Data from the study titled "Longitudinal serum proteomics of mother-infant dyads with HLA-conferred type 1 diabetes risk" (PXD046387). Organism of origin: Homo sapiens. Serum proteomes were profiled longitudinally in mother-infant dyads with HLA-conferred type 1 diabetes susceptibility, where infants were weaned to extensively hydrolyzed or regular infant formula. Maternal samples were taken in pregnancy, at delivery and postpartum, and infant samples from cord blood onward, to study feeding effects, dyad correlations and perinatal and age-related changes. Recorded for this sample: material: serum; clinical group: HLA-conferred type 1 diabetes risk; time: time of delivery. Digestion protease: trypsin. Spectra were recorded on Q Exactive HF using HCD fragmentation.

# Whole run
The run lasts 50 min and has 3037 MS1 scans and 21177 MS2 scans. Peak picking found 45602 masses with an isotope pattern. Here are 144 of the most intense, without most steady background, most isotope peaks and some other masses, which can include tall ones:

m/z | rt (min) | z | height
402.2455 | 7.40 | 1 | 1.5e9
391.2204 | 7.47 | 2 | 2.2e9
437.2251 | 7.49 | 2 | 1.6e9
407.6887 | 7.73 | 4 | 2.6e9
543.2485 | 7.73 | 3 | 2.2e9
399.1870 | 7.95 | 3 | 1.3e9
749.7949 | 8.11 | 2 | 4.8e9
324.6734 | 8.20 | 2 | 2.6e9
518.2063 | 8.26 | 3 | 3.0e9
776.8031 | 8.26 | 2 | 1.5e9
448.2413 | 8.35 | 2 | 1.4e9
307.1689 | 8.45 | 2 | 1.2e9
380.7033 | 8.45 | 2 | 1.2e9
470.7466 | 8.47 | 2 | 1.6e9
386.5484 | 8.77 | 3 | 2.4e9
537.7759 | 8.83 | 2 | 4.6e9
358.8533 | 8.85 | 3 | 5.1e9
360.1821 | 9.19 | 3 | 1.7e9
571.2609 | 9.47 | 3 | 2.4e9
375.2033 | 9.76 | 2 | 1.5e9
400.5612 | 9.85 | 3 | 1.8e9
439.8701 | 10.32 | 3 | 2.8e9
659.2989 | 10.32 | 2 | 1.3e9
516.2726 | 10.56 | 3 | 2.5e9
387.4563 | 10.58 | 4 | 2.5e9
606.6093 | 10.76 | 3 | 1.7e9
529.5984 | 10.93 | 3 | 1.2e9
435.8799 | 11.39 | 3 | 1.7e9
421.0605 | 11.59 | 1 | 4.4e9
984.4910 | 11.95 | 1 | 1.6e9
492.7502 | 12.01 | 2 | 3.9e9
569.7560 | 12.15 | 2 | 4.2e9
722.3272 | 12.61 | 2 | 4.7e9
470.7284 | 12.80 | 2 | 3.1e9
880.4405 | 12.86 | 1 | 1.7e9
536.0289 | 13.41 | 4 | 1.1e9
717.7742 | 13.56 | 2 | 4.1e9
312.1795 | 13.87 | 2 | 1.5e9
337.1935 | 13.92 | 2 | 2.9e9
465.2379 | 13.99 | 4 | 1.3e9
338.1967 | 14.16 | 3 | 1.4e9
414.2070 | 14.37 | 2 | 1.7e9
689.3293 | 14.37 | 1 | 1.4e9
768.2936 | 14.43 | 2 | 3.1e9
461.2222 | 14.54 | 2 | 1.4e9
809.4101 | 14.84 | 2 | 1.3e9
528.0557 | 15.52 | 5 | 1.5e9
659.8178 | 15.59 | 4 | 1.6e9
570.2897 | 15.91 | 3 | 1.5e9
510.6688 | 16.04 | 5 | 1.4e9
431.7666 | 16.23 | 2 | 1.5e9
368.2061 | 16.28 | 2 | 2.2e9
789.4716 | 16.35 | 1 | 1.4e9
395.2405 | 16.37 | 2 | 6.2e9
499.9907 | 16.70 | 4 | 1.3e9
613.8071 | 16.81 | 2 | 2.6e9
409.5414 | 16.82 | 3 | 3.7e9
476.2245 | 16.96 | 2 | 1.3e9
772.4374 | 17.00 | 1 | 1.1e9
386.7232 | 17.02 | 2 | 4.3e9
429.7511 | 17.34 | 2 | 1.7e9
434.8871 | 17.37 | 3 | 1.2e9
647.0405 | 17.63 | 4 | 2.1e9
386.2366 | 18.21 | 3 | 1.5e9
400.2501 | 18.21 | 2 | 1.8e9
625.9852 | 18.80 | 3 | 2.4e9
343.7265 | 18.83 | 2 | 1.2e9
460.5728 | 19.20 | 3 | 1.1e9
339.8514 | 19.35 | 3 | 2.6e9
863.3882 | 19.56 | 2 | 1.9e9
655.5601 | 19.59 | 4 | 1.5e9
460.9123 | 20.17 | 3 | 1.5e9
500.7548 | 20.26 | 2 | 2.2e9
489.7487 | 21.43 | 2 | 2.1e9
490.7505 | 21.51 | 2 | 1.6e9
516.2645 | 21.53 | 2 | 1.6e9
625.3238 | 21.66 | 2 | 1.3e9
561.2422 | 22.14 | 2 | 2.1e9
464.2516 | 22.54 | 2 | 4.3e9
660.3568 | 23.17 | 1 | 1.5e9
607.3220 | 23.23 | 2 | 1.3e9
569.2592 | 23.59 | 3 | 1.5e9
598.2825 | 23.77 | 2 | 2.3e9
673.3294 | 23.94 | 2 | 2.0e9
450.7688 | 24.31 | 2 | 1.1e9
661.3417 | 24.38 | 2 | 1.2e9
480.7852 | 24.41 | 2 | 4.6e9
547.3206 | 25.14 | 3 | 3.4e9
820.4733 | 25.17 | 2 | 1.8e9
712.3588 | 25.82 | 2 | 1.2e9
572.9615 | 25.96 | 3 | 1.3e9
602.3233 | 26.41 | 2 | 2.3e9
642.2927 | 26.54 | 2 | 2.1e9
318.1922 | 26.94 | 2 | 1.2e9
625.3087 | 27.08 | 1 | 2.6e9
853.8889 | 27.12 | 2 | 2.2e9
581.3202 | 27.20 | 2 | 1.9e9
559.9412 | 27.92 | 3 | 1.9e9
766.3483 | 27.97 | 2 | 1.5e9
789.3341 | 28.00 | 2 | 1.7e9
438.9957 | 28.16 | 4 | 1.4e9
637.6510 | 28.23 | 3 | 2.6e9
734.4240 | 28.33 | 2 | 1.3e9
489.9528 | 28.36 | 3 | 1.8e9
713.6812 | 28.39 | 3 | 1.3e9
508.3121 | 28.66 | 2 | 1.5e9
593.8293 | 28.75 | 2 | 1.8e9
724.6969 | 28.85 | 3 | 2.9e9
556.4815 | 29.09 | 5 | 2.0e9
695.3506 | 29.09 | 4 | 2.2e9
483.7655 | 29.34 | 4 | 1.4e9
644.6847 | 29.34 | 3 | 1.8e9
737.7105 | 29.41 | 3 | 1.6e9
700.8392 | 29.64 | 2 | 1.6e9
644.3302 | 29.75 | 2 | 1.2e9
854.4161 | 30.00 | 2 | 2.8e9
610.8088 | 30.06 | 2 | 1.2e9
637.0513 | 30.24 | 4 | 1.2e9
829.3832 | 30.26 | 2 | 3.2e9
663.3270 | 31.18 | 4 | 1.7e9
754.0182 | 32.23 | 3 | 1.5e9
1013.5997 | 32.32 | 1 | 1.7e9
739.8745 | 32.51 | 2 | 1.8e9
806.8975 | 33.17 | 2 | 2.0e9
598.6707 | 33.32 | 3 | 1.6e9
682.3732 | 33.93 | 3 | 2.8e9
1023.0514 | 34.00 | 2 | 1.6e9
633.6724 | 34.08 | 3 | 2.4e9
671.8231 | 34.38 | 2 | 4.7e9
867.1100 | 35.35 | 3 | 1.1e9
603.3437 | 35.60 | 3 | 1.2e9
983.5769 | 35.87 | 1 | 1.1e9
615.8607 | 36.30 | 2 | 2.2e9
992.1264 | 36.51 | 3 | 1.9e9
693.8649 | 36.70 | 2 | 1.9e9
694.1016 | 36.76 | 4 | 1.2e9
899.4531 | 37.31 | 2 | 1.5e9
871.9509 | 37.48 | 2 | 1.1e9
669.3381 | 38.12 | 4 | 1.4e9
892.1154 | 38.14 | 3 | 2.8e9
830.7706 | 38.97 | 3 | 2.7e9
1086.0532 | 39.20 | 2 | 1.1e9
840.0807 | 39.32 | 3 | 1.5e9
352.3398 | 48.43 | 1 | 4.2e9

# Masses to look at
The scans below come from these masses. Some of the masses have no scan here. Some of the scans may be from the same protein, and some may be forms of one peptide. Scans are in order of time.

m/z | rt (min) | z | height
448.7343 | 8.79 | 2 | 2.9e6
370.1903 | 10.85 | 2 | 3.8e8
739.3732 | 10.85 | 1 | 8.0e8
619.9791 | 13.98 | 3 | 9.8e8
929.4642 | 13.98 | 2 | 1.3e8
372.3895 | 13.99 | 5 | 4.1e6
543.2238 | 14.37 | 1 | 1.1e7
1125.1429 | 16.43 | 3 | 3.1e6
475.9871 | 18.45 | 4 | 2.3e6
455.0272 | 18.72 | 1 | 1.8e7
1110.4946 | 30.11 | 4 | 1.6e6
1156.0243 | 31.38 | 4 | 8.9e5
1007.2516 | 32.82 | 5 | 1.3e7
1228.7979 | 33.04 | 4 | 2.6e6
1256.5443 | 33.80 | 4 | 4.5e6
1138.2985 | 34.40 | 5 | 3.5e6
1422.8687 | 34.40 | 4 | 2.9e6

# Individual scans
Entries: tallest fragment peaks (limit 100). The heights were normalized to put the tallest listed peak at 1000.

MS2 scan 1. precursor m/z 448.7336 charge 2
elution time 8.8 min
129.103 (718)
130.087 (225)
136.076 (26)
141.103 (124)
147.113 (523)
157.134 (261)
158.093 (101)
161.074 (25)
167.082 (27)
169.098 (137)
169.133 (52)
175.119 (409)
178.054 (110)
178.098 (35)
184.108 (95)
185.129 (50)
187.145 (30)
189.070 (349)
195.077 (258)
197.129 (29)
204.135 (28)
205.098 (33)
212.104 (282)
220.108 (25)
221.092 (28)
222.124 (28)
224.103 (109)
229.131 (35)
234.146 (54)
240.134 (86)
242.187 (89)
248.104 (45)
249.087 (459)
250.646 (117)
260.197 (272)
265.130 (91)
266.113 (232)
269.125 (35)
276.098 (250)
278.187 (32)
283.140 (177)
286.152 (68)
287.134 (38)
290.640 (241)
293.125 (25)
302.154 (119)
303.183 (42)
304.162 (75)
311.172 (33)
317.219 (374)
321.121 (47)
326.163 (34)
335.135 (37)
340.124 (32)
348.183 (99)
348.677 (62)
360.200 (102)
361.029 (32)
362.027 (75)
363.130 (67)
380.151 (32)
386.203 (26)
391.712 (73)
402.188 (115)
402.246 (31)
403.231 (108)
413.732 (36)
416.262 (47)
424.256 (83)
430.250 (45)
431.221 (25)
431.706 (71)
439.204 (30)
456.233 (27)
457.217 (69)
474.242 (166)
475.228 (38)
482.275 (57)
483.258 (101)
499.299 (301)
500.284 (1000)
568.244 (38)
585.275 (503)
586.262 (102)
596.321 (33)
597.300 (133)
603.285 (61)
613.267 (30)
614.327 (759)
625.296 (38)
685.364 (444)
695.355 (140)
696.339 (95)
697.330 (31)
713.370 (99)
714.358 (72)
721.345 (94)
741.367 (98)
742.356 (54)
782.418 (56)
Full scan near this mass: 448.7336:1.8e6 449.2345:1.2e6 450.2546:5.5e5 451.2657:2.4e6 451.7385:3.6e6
What it could be:
  NPANPVQ[+0.9840]R, firm
Peak assignments: 158.093 [y1-NH3], 175.119 [y1], 184.108 [a2], 195.077 [b2-NH3], 212.104 [b2], 250.646 [y4++], 265.130 [b3-H2O], 266.113 [b3-NH3], 283.140 [b3], 286.152 [y2-H2O], 287.134 [y2-NH3], 304.162 [y2], 311.172 [internal-NPV], 386.203 [y3-NH3], 391.712 [y7++], 403.231 [y3], 482.275 [y4-H2O], 483.258 [y4-NH3], 500.284 [y4], 597.300 [y5-NH3], 614.327 [y5], 685.364 [y6], 782.418 [y7]

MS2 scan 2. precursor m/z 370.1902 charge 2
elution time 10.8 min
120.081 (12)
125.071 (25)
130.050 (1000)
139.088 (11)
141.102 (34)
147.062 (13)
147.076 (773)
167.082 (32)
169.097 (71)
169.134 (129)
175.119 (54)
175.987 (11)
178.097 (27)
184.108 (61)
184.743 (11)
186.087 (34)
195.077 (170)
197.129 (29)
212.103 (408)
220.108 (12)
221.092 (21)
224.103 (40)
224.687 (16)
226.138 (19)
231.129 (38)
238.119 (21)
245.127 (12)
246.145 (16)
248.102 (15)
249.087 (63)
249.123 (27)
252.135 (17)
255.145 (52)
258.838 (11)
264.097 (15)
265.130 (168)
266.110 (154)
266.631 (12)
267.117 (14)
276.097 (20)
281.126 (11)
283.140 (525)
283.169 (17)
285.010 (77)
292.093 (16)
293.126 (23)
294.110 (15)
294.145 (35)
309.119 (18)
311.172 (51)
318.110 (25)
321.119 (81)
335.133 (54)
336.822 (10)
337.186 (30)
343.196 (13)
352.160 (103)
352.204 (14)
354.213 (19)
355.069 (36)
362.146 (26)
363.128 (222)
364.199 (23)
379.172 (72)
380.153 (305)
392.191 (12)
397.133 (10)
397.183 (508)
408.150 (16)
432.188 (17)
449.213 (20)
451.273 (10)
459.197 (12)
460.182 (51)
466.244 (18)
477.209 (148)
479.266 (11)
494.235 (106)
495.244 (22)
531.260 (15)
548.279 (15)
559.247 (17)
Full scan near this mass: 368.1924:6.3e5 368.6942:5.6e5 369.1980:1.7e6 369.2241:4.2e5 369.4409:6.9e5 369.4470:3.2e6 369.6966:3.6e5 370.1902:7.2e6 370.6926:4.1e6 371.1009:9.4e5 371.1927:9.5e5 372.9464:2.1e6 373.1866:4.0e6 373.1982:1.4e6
Relative to scan 1, the neutral mass is about 157.09 Da lighter. Shared peaks include that scan's b2 and b3. Shifted by that mass: scan 1's y2 to 147.076 (y1 here), y3 to 246.145 (y2 here), y4 to 343.196 (y3 here).
What it could be:
  NPANPVQ, good
Peak assignments: 130.050 [y1-NH3], 141.102 [internal-PA-CO], 147.076 [y1], 169.097 [internal-PA], 169.134 [internal-PV-CO], 184.108 [a2], 186.087 [internal-AN], 195.077 [b2-NH3], 197.129 [internal-PV], 212.103 [b2], 246.145 [y2], 255.145 [a3], 265.130 [b3-H2O], 266.110 [b3-NH3], 283.140 [b3], 311.172 [internal-NPV], 343.196 [y3], 379.172 [b4-H2O], 380.153 [b4-NH3], 397.183 [b4], 466.244 [a5], 477.209 [b5-NH3], 494.235 [b5]

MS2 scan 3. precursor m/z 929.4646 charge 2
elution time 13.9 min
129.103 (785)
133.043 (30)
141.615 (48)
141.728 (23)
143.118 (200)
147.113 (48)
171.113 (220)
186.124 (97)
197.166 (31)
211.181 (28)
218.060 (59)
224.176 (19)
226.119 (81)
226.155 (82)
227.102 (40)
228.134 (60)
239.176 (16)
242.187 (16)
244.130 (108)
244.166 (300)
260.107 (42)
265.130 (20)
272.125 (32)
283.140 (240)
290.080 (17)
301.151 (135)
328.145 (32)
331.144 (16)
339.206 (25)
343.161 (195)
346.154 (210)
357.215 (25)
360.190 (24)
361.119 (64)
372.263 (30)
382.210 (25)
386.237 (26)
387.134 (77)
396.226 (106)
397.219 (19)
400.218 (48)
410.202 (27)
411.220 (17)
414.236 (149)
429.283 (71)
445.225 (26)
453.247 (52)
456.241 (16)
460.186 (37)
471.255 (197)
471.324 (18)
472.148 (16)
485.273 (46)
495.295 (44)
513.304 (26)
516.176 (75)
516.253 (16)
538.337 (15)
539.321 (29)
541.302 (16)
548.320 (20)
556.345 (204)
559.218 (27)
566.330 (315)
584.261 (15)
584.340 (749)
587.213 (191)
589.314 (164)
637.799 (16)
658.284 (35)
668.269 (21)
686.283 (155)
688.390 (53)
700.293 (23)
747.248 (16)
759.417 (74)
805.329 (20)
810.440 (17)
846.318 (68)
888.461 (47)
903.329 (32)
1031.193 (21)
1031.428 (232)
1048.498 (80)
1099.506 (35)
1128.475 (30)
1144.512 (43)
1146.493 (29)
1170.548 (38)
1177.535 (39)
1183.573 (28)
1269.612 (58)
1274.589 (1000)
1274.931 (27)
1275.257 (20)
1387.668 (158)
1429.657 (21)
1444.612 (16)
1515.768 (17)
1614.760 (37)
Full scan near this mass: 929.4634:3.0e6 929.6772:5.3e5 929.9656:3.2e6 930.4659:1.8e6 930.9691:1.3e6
What it could be:
  AVGDKLPEC[+57.0215]EAVC[+57.0215]GKPK, firm
Peak assignments: 129.103 [y1-H2O], 133.043 [Imm-C(cam)], 143.118 [a2], 147.113 [y1], 171.113 [b2], 186.124 [internal-GK], 218.060 [internal-C[+57.0215]G], 226.155 [y2-H2O], 227.102 [internal-PE], 228.134 [b3], 242.187 [internal-KL], 244.130 [internal-DK], 244.166 [y2], 260.107 [internal-VC[+57.0215]], 272.125 [internal-VGD], 290.080 [internal-EC[+57.0215]], 301.151 [internal-GDK], 331.144 [internal-AVC[+57.0215]], 343.161 [b4], 346.154 [internal-C[+57.0215]GK], 357.215 [internal-DKL], 361.119 [internal-C[+57.0215]EA], 372.263 [y3], 387.134 [internal-PEC[+57.0215]], 400.218 [internal-VGDK], 414.236 [internal-GDKL], 429.283 [y4], 445.225 [internal-VC[+57.0215]GK], 453.247 [b5-H2O], 460.186 [internal-C[+57.0215]EAV], 471.255 [b5], 516.176 [internal-PEC[+57.0215]E], 556.345 [a6], 566.330 [b6-H2O], 584.340 [b6], 587.213 [internal-PEC[+57.0215]EA], 589.314 [y5], 637.799 [y11++], 686.283 [internal-PEC[+57.0215]EAV], 688.390 [y6], 759.417 [y7], 810.440 [b8], 888.461 [y8], 1048.498 [y9], 1099.506 [b10], 1170.548 [b11], 1177.535 [y10], 1269.612 [b12], 1274.589 [y11], 1387.668 [y12], 1429.657 [b13], 1515.768 [y13], 1614.760 [b15]

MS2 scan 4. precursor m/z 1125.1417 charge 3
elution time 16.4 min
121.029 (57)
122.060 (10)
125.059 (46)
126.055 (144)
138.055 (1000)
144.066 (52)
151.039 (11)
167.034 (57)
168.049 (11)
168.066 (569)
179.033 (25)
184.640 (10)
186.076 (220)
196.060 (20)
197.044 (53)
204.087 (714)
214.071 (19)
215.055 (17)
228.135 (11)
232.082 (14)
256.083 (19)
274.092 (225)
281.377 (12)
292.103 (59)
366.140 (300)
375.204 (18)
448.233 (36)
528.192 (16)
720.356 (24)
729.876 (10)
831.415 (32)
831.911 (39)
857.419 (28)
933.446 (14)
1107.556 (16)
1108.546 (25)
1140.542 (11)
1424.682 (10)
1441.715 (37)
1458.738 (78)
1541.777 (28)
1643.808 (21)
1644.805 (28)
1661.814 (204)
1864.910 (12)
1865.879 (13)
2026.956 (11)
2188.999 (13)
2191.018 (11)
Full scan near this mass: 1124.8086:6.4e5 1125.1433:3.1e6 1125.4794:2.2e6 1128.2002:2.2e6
What it could be: not identified

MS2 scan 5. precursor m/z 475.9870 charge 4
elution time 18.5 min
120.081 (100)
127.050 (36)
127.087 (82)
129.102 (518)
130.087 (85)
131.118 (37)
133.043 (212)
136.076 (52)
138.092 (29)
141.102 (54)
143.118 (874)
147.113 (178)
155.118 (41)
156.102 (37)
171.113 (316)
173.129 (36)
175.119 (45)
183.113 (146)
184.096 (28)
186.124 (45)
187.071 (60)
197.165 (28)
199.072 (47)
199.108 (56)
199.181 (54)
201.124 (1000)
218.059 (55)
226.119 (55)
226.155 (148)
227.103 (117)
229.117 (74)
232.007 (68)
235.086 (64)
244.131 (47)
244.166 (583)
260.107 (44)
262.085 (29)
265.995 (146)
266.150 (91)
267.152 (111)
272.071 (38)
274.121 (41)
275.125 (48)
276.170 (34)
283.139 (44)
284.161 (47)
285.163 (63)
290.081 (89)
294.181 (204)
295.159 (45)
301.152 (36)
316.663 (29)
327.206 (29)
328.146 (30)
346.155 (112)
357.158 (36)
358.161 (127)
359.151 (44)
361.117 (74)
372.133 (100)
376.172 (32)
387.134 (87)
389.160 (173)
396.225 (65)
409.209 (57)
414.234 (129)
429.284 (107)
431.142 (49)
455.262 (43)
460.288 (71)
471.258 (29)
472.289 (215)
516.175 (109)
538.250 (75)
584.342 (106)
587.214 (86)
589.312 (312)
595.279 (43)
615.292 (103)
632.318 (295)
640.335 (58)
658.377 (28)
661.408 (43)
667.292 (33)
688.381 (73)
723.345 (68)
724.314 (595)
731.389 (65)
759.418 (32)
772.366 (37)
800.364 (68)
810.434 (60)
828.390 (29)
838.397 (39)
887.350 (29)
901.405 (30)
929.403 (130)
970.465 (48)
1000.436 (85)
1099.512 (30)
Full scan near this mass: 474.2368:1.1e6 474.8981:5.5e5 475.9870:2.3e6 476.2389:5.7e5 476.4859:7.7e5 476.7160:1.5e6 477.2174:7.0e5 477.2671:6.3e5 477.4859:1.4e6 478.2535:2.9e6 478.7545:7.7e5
Compared with scan 3, the neutral mass is about 43.00 Da heavier. Shared peaks include scan 3's b2, b5, b6, b8, b10, y1 and y2. Shifted by that mass: that scan's y4 to 472.289, y5 to 632.318, y6 to 731.389.
What it could be:
  AVGDKLPEC[+57.0215]EAVC[+57.0215]GK[+43.0058]PK, good
Peak assignments: 129.102 [y1-H2O], 130.087 [y1-NH3], 133.043 [Imm-C(cam)], 143.118 [a2], 147.113 [y1], 171.113 [b2], 226.155 [y2-H2O], 244.166 [y2], 284.161 [b6-NH3++], 301.152 [internal-GDK], 316.663 [y5++], 361.117 [internal-C[+57.0215]EA], 387.134 [internal-PEC[+57.0215]], 389.160 [internal-C[+57.0215]GK[+43.0058]], 414.234 [internal-GDKL], 455.262 [y4-NH3], 471.258 [b5], 472.289 [y4], 516.175 [internal-PEC[+57.0215]E], 584.342 [b6], 587.214 [internal-PEC[+57.0215]EA], 615.292 [y5-NH3], 632.318 [y5], 731.389 [y6], 810.434 [b8], 828.390 [y14-H2O++], 970.465 [b9], 1099.512 [b10]

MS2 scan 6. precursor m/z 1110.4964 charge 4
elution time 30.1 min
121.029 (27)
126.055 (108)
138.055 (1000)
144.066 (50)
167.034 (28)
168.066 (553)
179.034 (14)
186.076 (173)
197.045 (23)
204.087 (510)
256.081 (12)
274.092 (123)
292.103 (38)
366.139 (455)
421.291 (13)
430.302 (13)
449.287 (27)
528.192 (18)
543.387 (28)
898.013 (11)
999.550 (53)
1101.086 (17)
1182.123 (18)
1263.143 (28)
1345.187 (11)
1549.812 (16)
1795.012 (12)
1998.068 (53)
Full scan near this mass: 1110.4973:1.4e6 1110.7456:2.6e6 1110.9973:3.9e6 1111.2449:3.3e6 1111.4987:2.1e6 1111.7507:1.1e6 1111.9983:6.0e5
What it could be:
  VVLHPN[+2643.9414]YSQVDIGLIK, good
Peak assignments: 138.055 [HexNAc fragment], 144.066 [HexNAc fragment], 168.066 [HexNAc-2H2O], 186.076 [HexNAc-H2O], 204.087 [HexNAc], 274.092 [NeuAc-H2O], 292.103 [NeuAc], 366.139 [HexHexNAc], 421.291 [a4], 430.302 [y4], 449.287 [b4], 528.192 [Hex2HexNAc], 543.387 [y5], 898.013 [Y0++], 999.550 [Y1++], 1101.086 [Y2++], 1182.123 [Y3++], 1263.143 [Y4++], 1795.012 [Y0], 1998.068 [Y1]

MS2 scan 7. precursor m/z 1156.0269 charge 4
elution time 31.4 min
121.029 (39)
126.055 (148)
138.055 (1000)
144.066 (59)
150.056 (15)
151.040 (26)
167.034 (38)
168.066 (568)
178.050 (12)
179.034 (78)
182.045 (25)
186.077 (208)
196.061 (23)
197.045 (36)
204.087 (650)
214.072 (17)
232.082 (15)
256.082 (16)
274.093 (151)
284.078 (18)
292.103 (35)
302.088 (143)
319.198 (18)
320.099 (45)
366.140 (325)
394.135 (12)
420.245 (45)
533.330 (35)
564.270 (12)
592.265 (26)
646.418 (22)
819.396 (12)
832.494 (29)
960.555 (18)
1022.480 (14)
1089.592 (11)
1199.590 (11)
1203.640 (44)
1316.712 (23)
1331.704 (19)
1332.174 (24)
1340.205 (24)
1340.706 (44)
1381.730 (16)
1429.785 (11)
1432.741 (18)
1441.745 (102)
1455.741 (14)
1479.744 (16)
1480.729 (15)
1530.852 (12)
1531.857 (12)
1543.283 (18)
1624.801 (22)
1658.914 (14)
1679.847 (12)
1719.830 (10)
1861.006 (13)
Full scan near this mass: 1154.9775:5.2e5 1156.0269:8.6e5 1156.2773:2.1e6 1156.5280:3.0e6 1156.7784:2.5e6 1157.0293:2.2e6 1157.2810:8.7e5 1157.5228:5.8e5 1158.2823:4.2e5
What it could be:
  MVSHHNLTTGATLINEQWLLTTAK plus an N-glycan near 1940 Da; its composition is open, taking the precursor as the M+2 isotope peak, good
Peak assignments: 138.055 [HexNAc fragment], 144.066 [HexNAc fragment], 168.066 [HexNAc-2H2O], 186.077 [HexNAc-H2O], 204.087 [HexNAc], 319.198 [y3], 366.140 [HexHexNAc], 420.245 [y4], 533.330 [y5], 564.270 [a5], 592.265 [b5], 646.418 [y6], 819.396 [b7], 832.494 [y7], 960.555 [y8], 1089.592 [y9], 1203.640 [y10], 1316.712 [y11], 1340.205 [Y0++], 1340.706 [Y0++ 13C], 1441.745 [Y1++], 1530.852 [y13], 1531.857 [y13 13C], 1543.283 [Y2++], 1658.914 [y15], 1719.830 [b16], 1861.006 [y17]

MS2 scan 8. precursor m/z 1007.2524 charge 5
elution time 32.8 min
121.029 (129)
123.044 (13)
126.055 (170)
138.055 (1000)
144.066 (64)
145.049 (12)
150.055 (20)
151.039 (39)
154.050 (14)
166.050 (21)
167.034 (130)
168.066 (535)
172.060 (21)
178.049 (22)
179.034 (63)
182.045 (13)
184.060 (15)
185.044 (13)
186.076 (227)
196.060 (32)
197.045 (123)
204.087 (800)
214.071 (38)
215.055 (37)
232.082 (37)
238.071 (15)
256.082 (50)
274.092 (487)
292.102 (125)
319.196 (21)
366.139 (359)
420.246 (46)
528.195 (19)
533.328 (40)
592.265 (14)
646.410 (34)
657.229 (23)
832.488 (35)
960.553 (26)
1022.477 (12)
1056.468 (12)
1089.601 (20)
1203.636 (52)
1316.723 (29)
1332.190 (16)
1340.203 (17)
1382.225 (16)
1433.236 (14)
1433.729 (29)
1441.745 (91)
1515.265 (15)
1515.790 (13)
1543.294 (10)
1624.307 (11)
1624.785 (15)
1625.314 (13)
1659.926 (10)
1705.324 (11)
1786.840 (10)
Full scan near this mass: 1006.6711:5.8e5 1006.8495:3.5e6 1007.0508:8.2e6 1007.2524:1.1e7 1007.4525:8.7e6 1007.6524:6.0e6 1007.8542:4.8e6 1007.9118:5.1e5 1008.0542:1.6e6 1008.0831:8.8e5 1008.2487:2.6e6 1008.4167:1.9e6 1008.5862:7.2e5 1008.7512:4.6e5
What it could be:
  MVSHHNLTTGATLINEQWLLTTAK with an N-glycan of about 2353 Da, composition not settled, good
Peak assignments: 138.055 [HexNAc fragment], 144.066 [HexNAc fragment], 168.066 [HexNAc-2H2O], 186.076 [HexNAc-H2O], 204.087 [HexNAc], 319.196 [y3], 366.139 [HexHexNAc], 420.246 [y4], 528.195 [Hex2HexNAc], 533.328 [y5], 592.265 [b5], 646.410 [y6], 832.488 [y7], 960.553 [y8], 1089.601 [y9], 1203.636 [y10], 1316.723 [y11], 1340.203 [Y0++], 1441.745 [Y1++], 1543.294 [Y2++], 1624.307 [Y3++], 1705.324 [Y4++]

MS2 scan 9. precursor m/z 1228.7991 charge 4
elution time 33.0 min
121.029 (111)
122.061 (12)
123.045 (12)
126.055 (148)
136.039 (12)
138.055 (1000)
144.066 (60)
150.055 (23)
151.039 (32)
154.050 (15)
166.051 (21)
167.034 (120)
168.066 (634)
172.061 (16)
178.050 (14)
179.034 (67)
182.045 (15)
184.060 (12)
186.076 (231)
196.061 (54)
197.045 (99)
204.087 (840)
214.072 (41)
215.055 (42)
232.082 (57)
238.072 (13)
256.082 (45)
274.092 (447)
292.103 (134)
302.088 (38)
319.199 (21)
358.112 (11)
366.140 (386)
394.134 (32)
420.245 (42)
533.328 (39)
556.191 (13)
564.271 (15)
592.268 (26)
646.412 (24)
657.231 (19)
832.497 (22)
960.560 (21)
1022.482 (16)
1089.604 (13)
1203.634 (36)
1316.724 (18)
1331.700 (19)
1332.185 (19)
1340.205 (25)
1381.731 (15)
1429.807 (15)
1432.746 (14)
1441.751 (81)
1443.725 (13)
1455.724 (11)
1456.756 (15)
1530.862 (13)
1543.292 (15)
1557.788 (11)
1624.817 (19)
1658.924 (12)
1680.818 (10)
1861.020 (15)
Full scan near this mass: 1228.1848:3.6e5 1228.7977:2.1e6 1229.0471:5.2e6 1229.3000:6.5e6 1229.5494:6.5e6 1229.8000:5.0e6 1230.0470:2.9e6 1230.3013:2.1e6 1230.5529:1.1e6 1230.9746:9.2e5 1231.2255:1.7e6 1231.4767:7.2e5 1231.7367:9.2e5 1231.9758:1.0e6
What it could be:
  MVSHHNLTTGATLINEQWLLTTAK with an N-glycan of about 2232 Da, composition not settled, taking the precursor as the M+1 isotope peak, good
Peak assignments: 138.055 [HexNAc fragment], 144.066 [HexNAc fragment], 168.066 [HexNAc-2H2O], 186.076 [HexNAc-H2O], 204.087 [HexNAc], 319.199 [y3], 366.140 [HexHexNAc], 420.245 [y4], 533.328 [y5], 564.271 [a5], 592.268 [b5], 646.412 [y6], 832.497 [y7], 960.560 [y8], 1089.604 [y9], 1203.634 [y10], 1316.724 [y11], 1340.205 [Y0++], 1429.807 [y12], 1441.751 [Y1++], 1530.862 [y13], 1543.292 [Y2++], 1658.924 [y15], 1861.020 [y17]

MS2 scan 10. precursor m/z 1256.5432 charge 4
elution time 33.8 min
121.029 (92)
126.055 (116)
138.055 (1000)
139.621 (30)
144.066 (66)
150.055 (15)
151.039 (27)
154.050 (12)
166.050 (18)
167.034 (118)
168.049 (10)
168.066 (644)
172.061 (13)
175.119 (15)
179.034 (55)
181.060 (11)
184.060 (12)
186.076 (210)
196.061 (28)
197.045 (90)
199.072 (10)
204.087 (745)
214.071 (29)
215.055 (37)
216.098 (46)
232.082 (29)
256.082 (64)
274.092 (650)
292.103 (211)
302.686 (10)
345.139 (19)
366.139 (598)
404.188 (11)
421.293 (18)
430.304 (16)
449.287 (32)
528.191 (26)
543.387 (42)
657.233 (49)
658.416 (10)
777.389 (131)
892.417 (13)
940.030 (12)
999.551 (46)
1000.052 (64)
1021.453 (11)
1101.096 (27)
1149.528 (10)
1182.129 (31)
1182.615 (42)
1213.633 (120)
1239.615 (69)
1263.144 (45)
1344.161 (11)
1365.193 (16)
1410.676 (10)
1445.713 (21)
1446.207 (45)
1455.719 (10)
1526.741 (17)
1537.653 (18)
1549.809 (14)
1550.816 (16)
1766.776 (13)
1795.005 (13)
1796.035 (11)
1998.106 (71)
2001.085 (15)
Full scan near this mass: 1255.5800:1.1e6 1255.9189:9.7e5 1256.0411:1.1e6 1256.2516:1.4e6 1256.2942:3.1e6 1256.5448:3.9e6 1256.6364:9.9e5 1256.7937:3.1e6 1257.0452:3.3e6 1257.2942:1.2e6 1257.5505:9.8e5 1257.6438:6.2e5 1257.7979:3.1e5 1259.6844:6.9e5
What it could be:
  VVLHPN[+3226.1323]YSQVDIGLIK via the M+2 peak, good
Peak assignments: 138.055 [HexNAc fragment], 144.066 [HexNAc fragment], 168.066 [HexNAc-2H2O], 186.076 [HexNAc-H2O], 204.087 [HexNAc], 216.098 [internal-SQ], 274.092 [NeuAc-H2O], 292.103 [NeuAc], 366.139 [HexHexNAc], 421.293 [a4], 430.304 [y4], 449.287 [b4], 528.191 [Hex2HexNAc], 543.387 [y5], 657.233 [HexHexNAcNeuAc], 658.416 [y6], 999.551 [Y1++], 1000.052 [Y1++ 13C], 1101.096 [Y2++], 1182.129 [Y3++], 1263.144 [Y4++], 1344.161 [Y5++], 1795.005 [Y0], 1998.106 [Y1]

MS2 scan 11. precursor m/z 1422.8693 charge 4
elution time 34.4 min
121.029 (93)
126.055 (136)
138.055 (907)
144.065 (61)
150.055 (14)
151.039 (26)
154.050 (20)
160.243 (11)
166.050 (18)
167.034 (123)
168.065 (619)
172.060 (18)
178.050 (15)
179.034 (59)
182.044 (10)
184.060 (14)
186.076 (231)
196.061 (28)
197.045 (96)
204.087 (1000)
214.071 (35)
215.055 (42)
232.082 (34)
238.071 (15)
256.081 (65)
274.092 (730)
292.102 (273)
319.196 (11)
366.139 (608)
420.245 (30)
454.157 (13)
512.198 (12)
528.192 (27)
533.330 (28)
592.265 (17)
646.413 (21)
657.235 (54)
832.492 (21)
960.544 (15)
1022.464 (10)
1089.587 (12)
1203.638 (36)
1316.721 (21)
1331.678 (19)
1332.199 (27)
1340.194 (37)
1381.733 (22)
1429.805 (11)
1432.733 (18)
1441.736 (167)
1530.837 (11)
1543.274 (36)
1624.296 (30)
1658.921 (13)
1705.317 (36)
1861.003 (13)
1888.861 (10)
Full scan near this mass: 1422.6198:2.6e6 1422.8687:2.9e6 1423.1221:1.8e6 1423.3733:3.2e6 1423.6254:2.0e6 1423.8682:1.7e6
What it could be:
  MVSHHN[+3007.0580]LTTGATLINEQWLLTTAK via the M+2 peak, good
Peak assignments: 138.055 [HexNAc fragment], 144.065 [HexNAc fragment], 168.065 [HexNAc-2H2O], 186.076 [HexNAc-H2O], 204.087 [HexNAc], 274.092 [NeuAc-H2O], 292.102 [NeuAc], 319.196 [y3], 366.139 [HexHexNAc], 420.245 [y4], 512.198 [HexHexNAcFuc], 528.192 [Hex2HexNAc], 533.330 [y5], 592.265 [b5], 646.413 [y6], 657.235 [HexHexNAcNeuAc], 832.492 [y7], 960.544 [y8], 1089.587 [y9], 1203.638 [y10], 1316.721 [y11], 1340.194 [Y0++], 1429.805 [y12], 1441.736 [Y1++], 1530.837 [y13], 1543.274 [Y2++], 1624.296 [Y3++], 1658.921 [y15], 1705.317 [Y4++], 1861.003 [y17]

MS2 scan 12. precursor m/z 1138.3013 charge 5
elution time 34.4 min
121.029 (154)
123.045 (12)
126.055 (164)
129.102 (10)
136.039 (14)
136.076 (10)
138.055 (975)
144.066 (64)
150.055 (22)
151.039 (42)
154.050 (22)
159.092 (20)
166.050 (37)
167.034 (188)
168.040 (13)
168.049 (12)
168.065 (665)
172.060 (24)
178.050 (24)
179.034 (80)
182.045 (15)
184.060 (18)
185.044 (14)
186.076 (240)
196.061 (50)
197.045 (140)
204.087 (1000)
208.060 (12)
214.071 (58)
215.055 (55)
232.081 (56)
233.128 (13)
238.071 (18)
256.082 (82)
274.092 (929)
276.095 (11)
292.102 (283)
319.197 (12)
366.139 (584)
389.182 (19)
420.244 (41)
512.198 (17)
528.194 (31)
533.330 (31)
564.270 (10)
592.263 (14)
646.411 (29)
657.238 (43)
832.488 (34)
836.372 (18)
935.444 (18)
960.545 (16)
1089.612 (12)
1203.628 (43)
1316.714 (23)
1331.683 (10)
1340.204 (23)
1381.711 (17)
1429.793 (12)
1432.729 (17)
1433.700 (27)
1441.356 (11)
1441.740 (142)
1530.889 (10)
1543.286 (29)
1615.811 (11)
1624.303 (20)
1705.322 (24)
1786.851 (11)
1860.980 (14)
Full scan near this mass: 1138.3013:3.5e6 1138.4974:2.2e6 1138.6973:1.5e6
What it could be:
  MVSHHN[+3007.0580]LTTGATLINEQWLLTTAK via the M+1 peak, good
Peak assignments: 129.102 [y1-H2O], 138.055 [HexNAc fragment], 144.066 [HexNAc fragment], 159.092 [Imm-W], 168.065 [HexNAc-2H2O], 186.076 [HexNAc-H2O], 204.087 [HexNAc], 274.092 [NeuAc-H2O], 292.102 [NeuAc], 319.197 [y3], 366.139 [HexHexNAc], 420.244 [y4], 512.198 [HexHexNAcFuc], 528.194 [Hex2HexNAc], 533.330 [y5], 564.270 [a5], 592.263 [b5], 646.411 [y6], 657.238 [HexHexNAcNeuAc], 832.488 [y7], 960.545 [y8], 1203.628 [y10], 1316.714 [y11], 1340.204 [Y0++], 1429.793 [y12], 1441.740 [Y1++], 1543.286 [Y2++], 1624.303 [Y3++], 1705.322 [Y4++], 1860.980 [y17]

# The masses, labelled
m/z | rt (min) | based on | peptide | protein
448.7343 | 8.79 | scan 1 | NPANPVQ[+0.9840]R | HP (or a close relative)
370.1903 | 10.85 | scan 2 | NPANPVQ | HP (or a close relative)
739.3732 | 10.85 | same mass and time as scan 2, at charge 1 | NPANPVQ | HP (or a close relative)
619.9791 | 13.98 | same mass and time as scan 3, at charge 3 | AVGDKLPEC[+57.0215]EAVC[+57.0215]GKPK | HP (or a close relative)
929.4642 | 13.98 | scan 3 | AVGDKLPEC[+57.0215]EAVC[+57.0215]GKPK | HP (or a close relative)
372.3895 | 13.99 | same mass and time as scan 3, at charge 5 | AVGDKLPEC[+57.0215]EAVC[+57.0215]GKPK | HP (or a close relative)
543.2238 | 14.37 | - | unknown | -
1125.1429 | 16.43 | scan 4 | unknown | -
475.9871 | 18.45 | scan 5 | AVGDKLPEC[+57.0215]EAVC[+57.0215]GK[+43.0058]PK | HP (or a close relative)
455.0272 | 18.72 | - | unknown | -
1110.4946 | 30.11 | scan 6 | VVLHPN[+2643.9414]YSQVDIGLIK | HP
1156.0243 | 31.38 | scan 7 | MVSHHNLTTGATLINEQWLLTTAK carrying about 1940 Da of N-glycan of unsettled composition, taking the precursor as the M+2 isotope peak | HP (or a close relative)
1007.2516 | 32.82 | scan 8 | MVSHHNLTTGATLINEQWLLTTAK plus an N-glycan near 2353 Da; its composition is open | HP (or a close relative)
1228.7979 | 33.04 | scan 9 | MVSHHNLTTGATLINEQWLLTTAK with an N-glycan of about 2232 Da, composition not settled, taking the precursor as the M+1 isotope peak | HP (or a close relative)
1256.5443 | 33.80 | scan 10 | VVLHPN[+3226.1323]YSQVDIGLIK via the M+2 peak | HP
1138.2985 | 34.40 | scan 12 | MVSHHN[+3007.0580]LTTGATLINEQWLLTTAK via the M+1 peak | HP (or a close relative)
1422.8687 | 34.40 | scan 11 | MVSHHN[+3007.0580]LTTGATLINEQWLLTTAK via the M+2 peak | HP (or a close relative)

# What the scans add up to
- Scans 1, 2, 3, 5, 6, 7, 8, 9, 10, 11 and 12: 5 peptides of Haptoglobin (HP, P00738). These scans cover residues 137-161, 179-202 and 236-251 of its 406 residues. 4 of the peptides could also come from a close relative.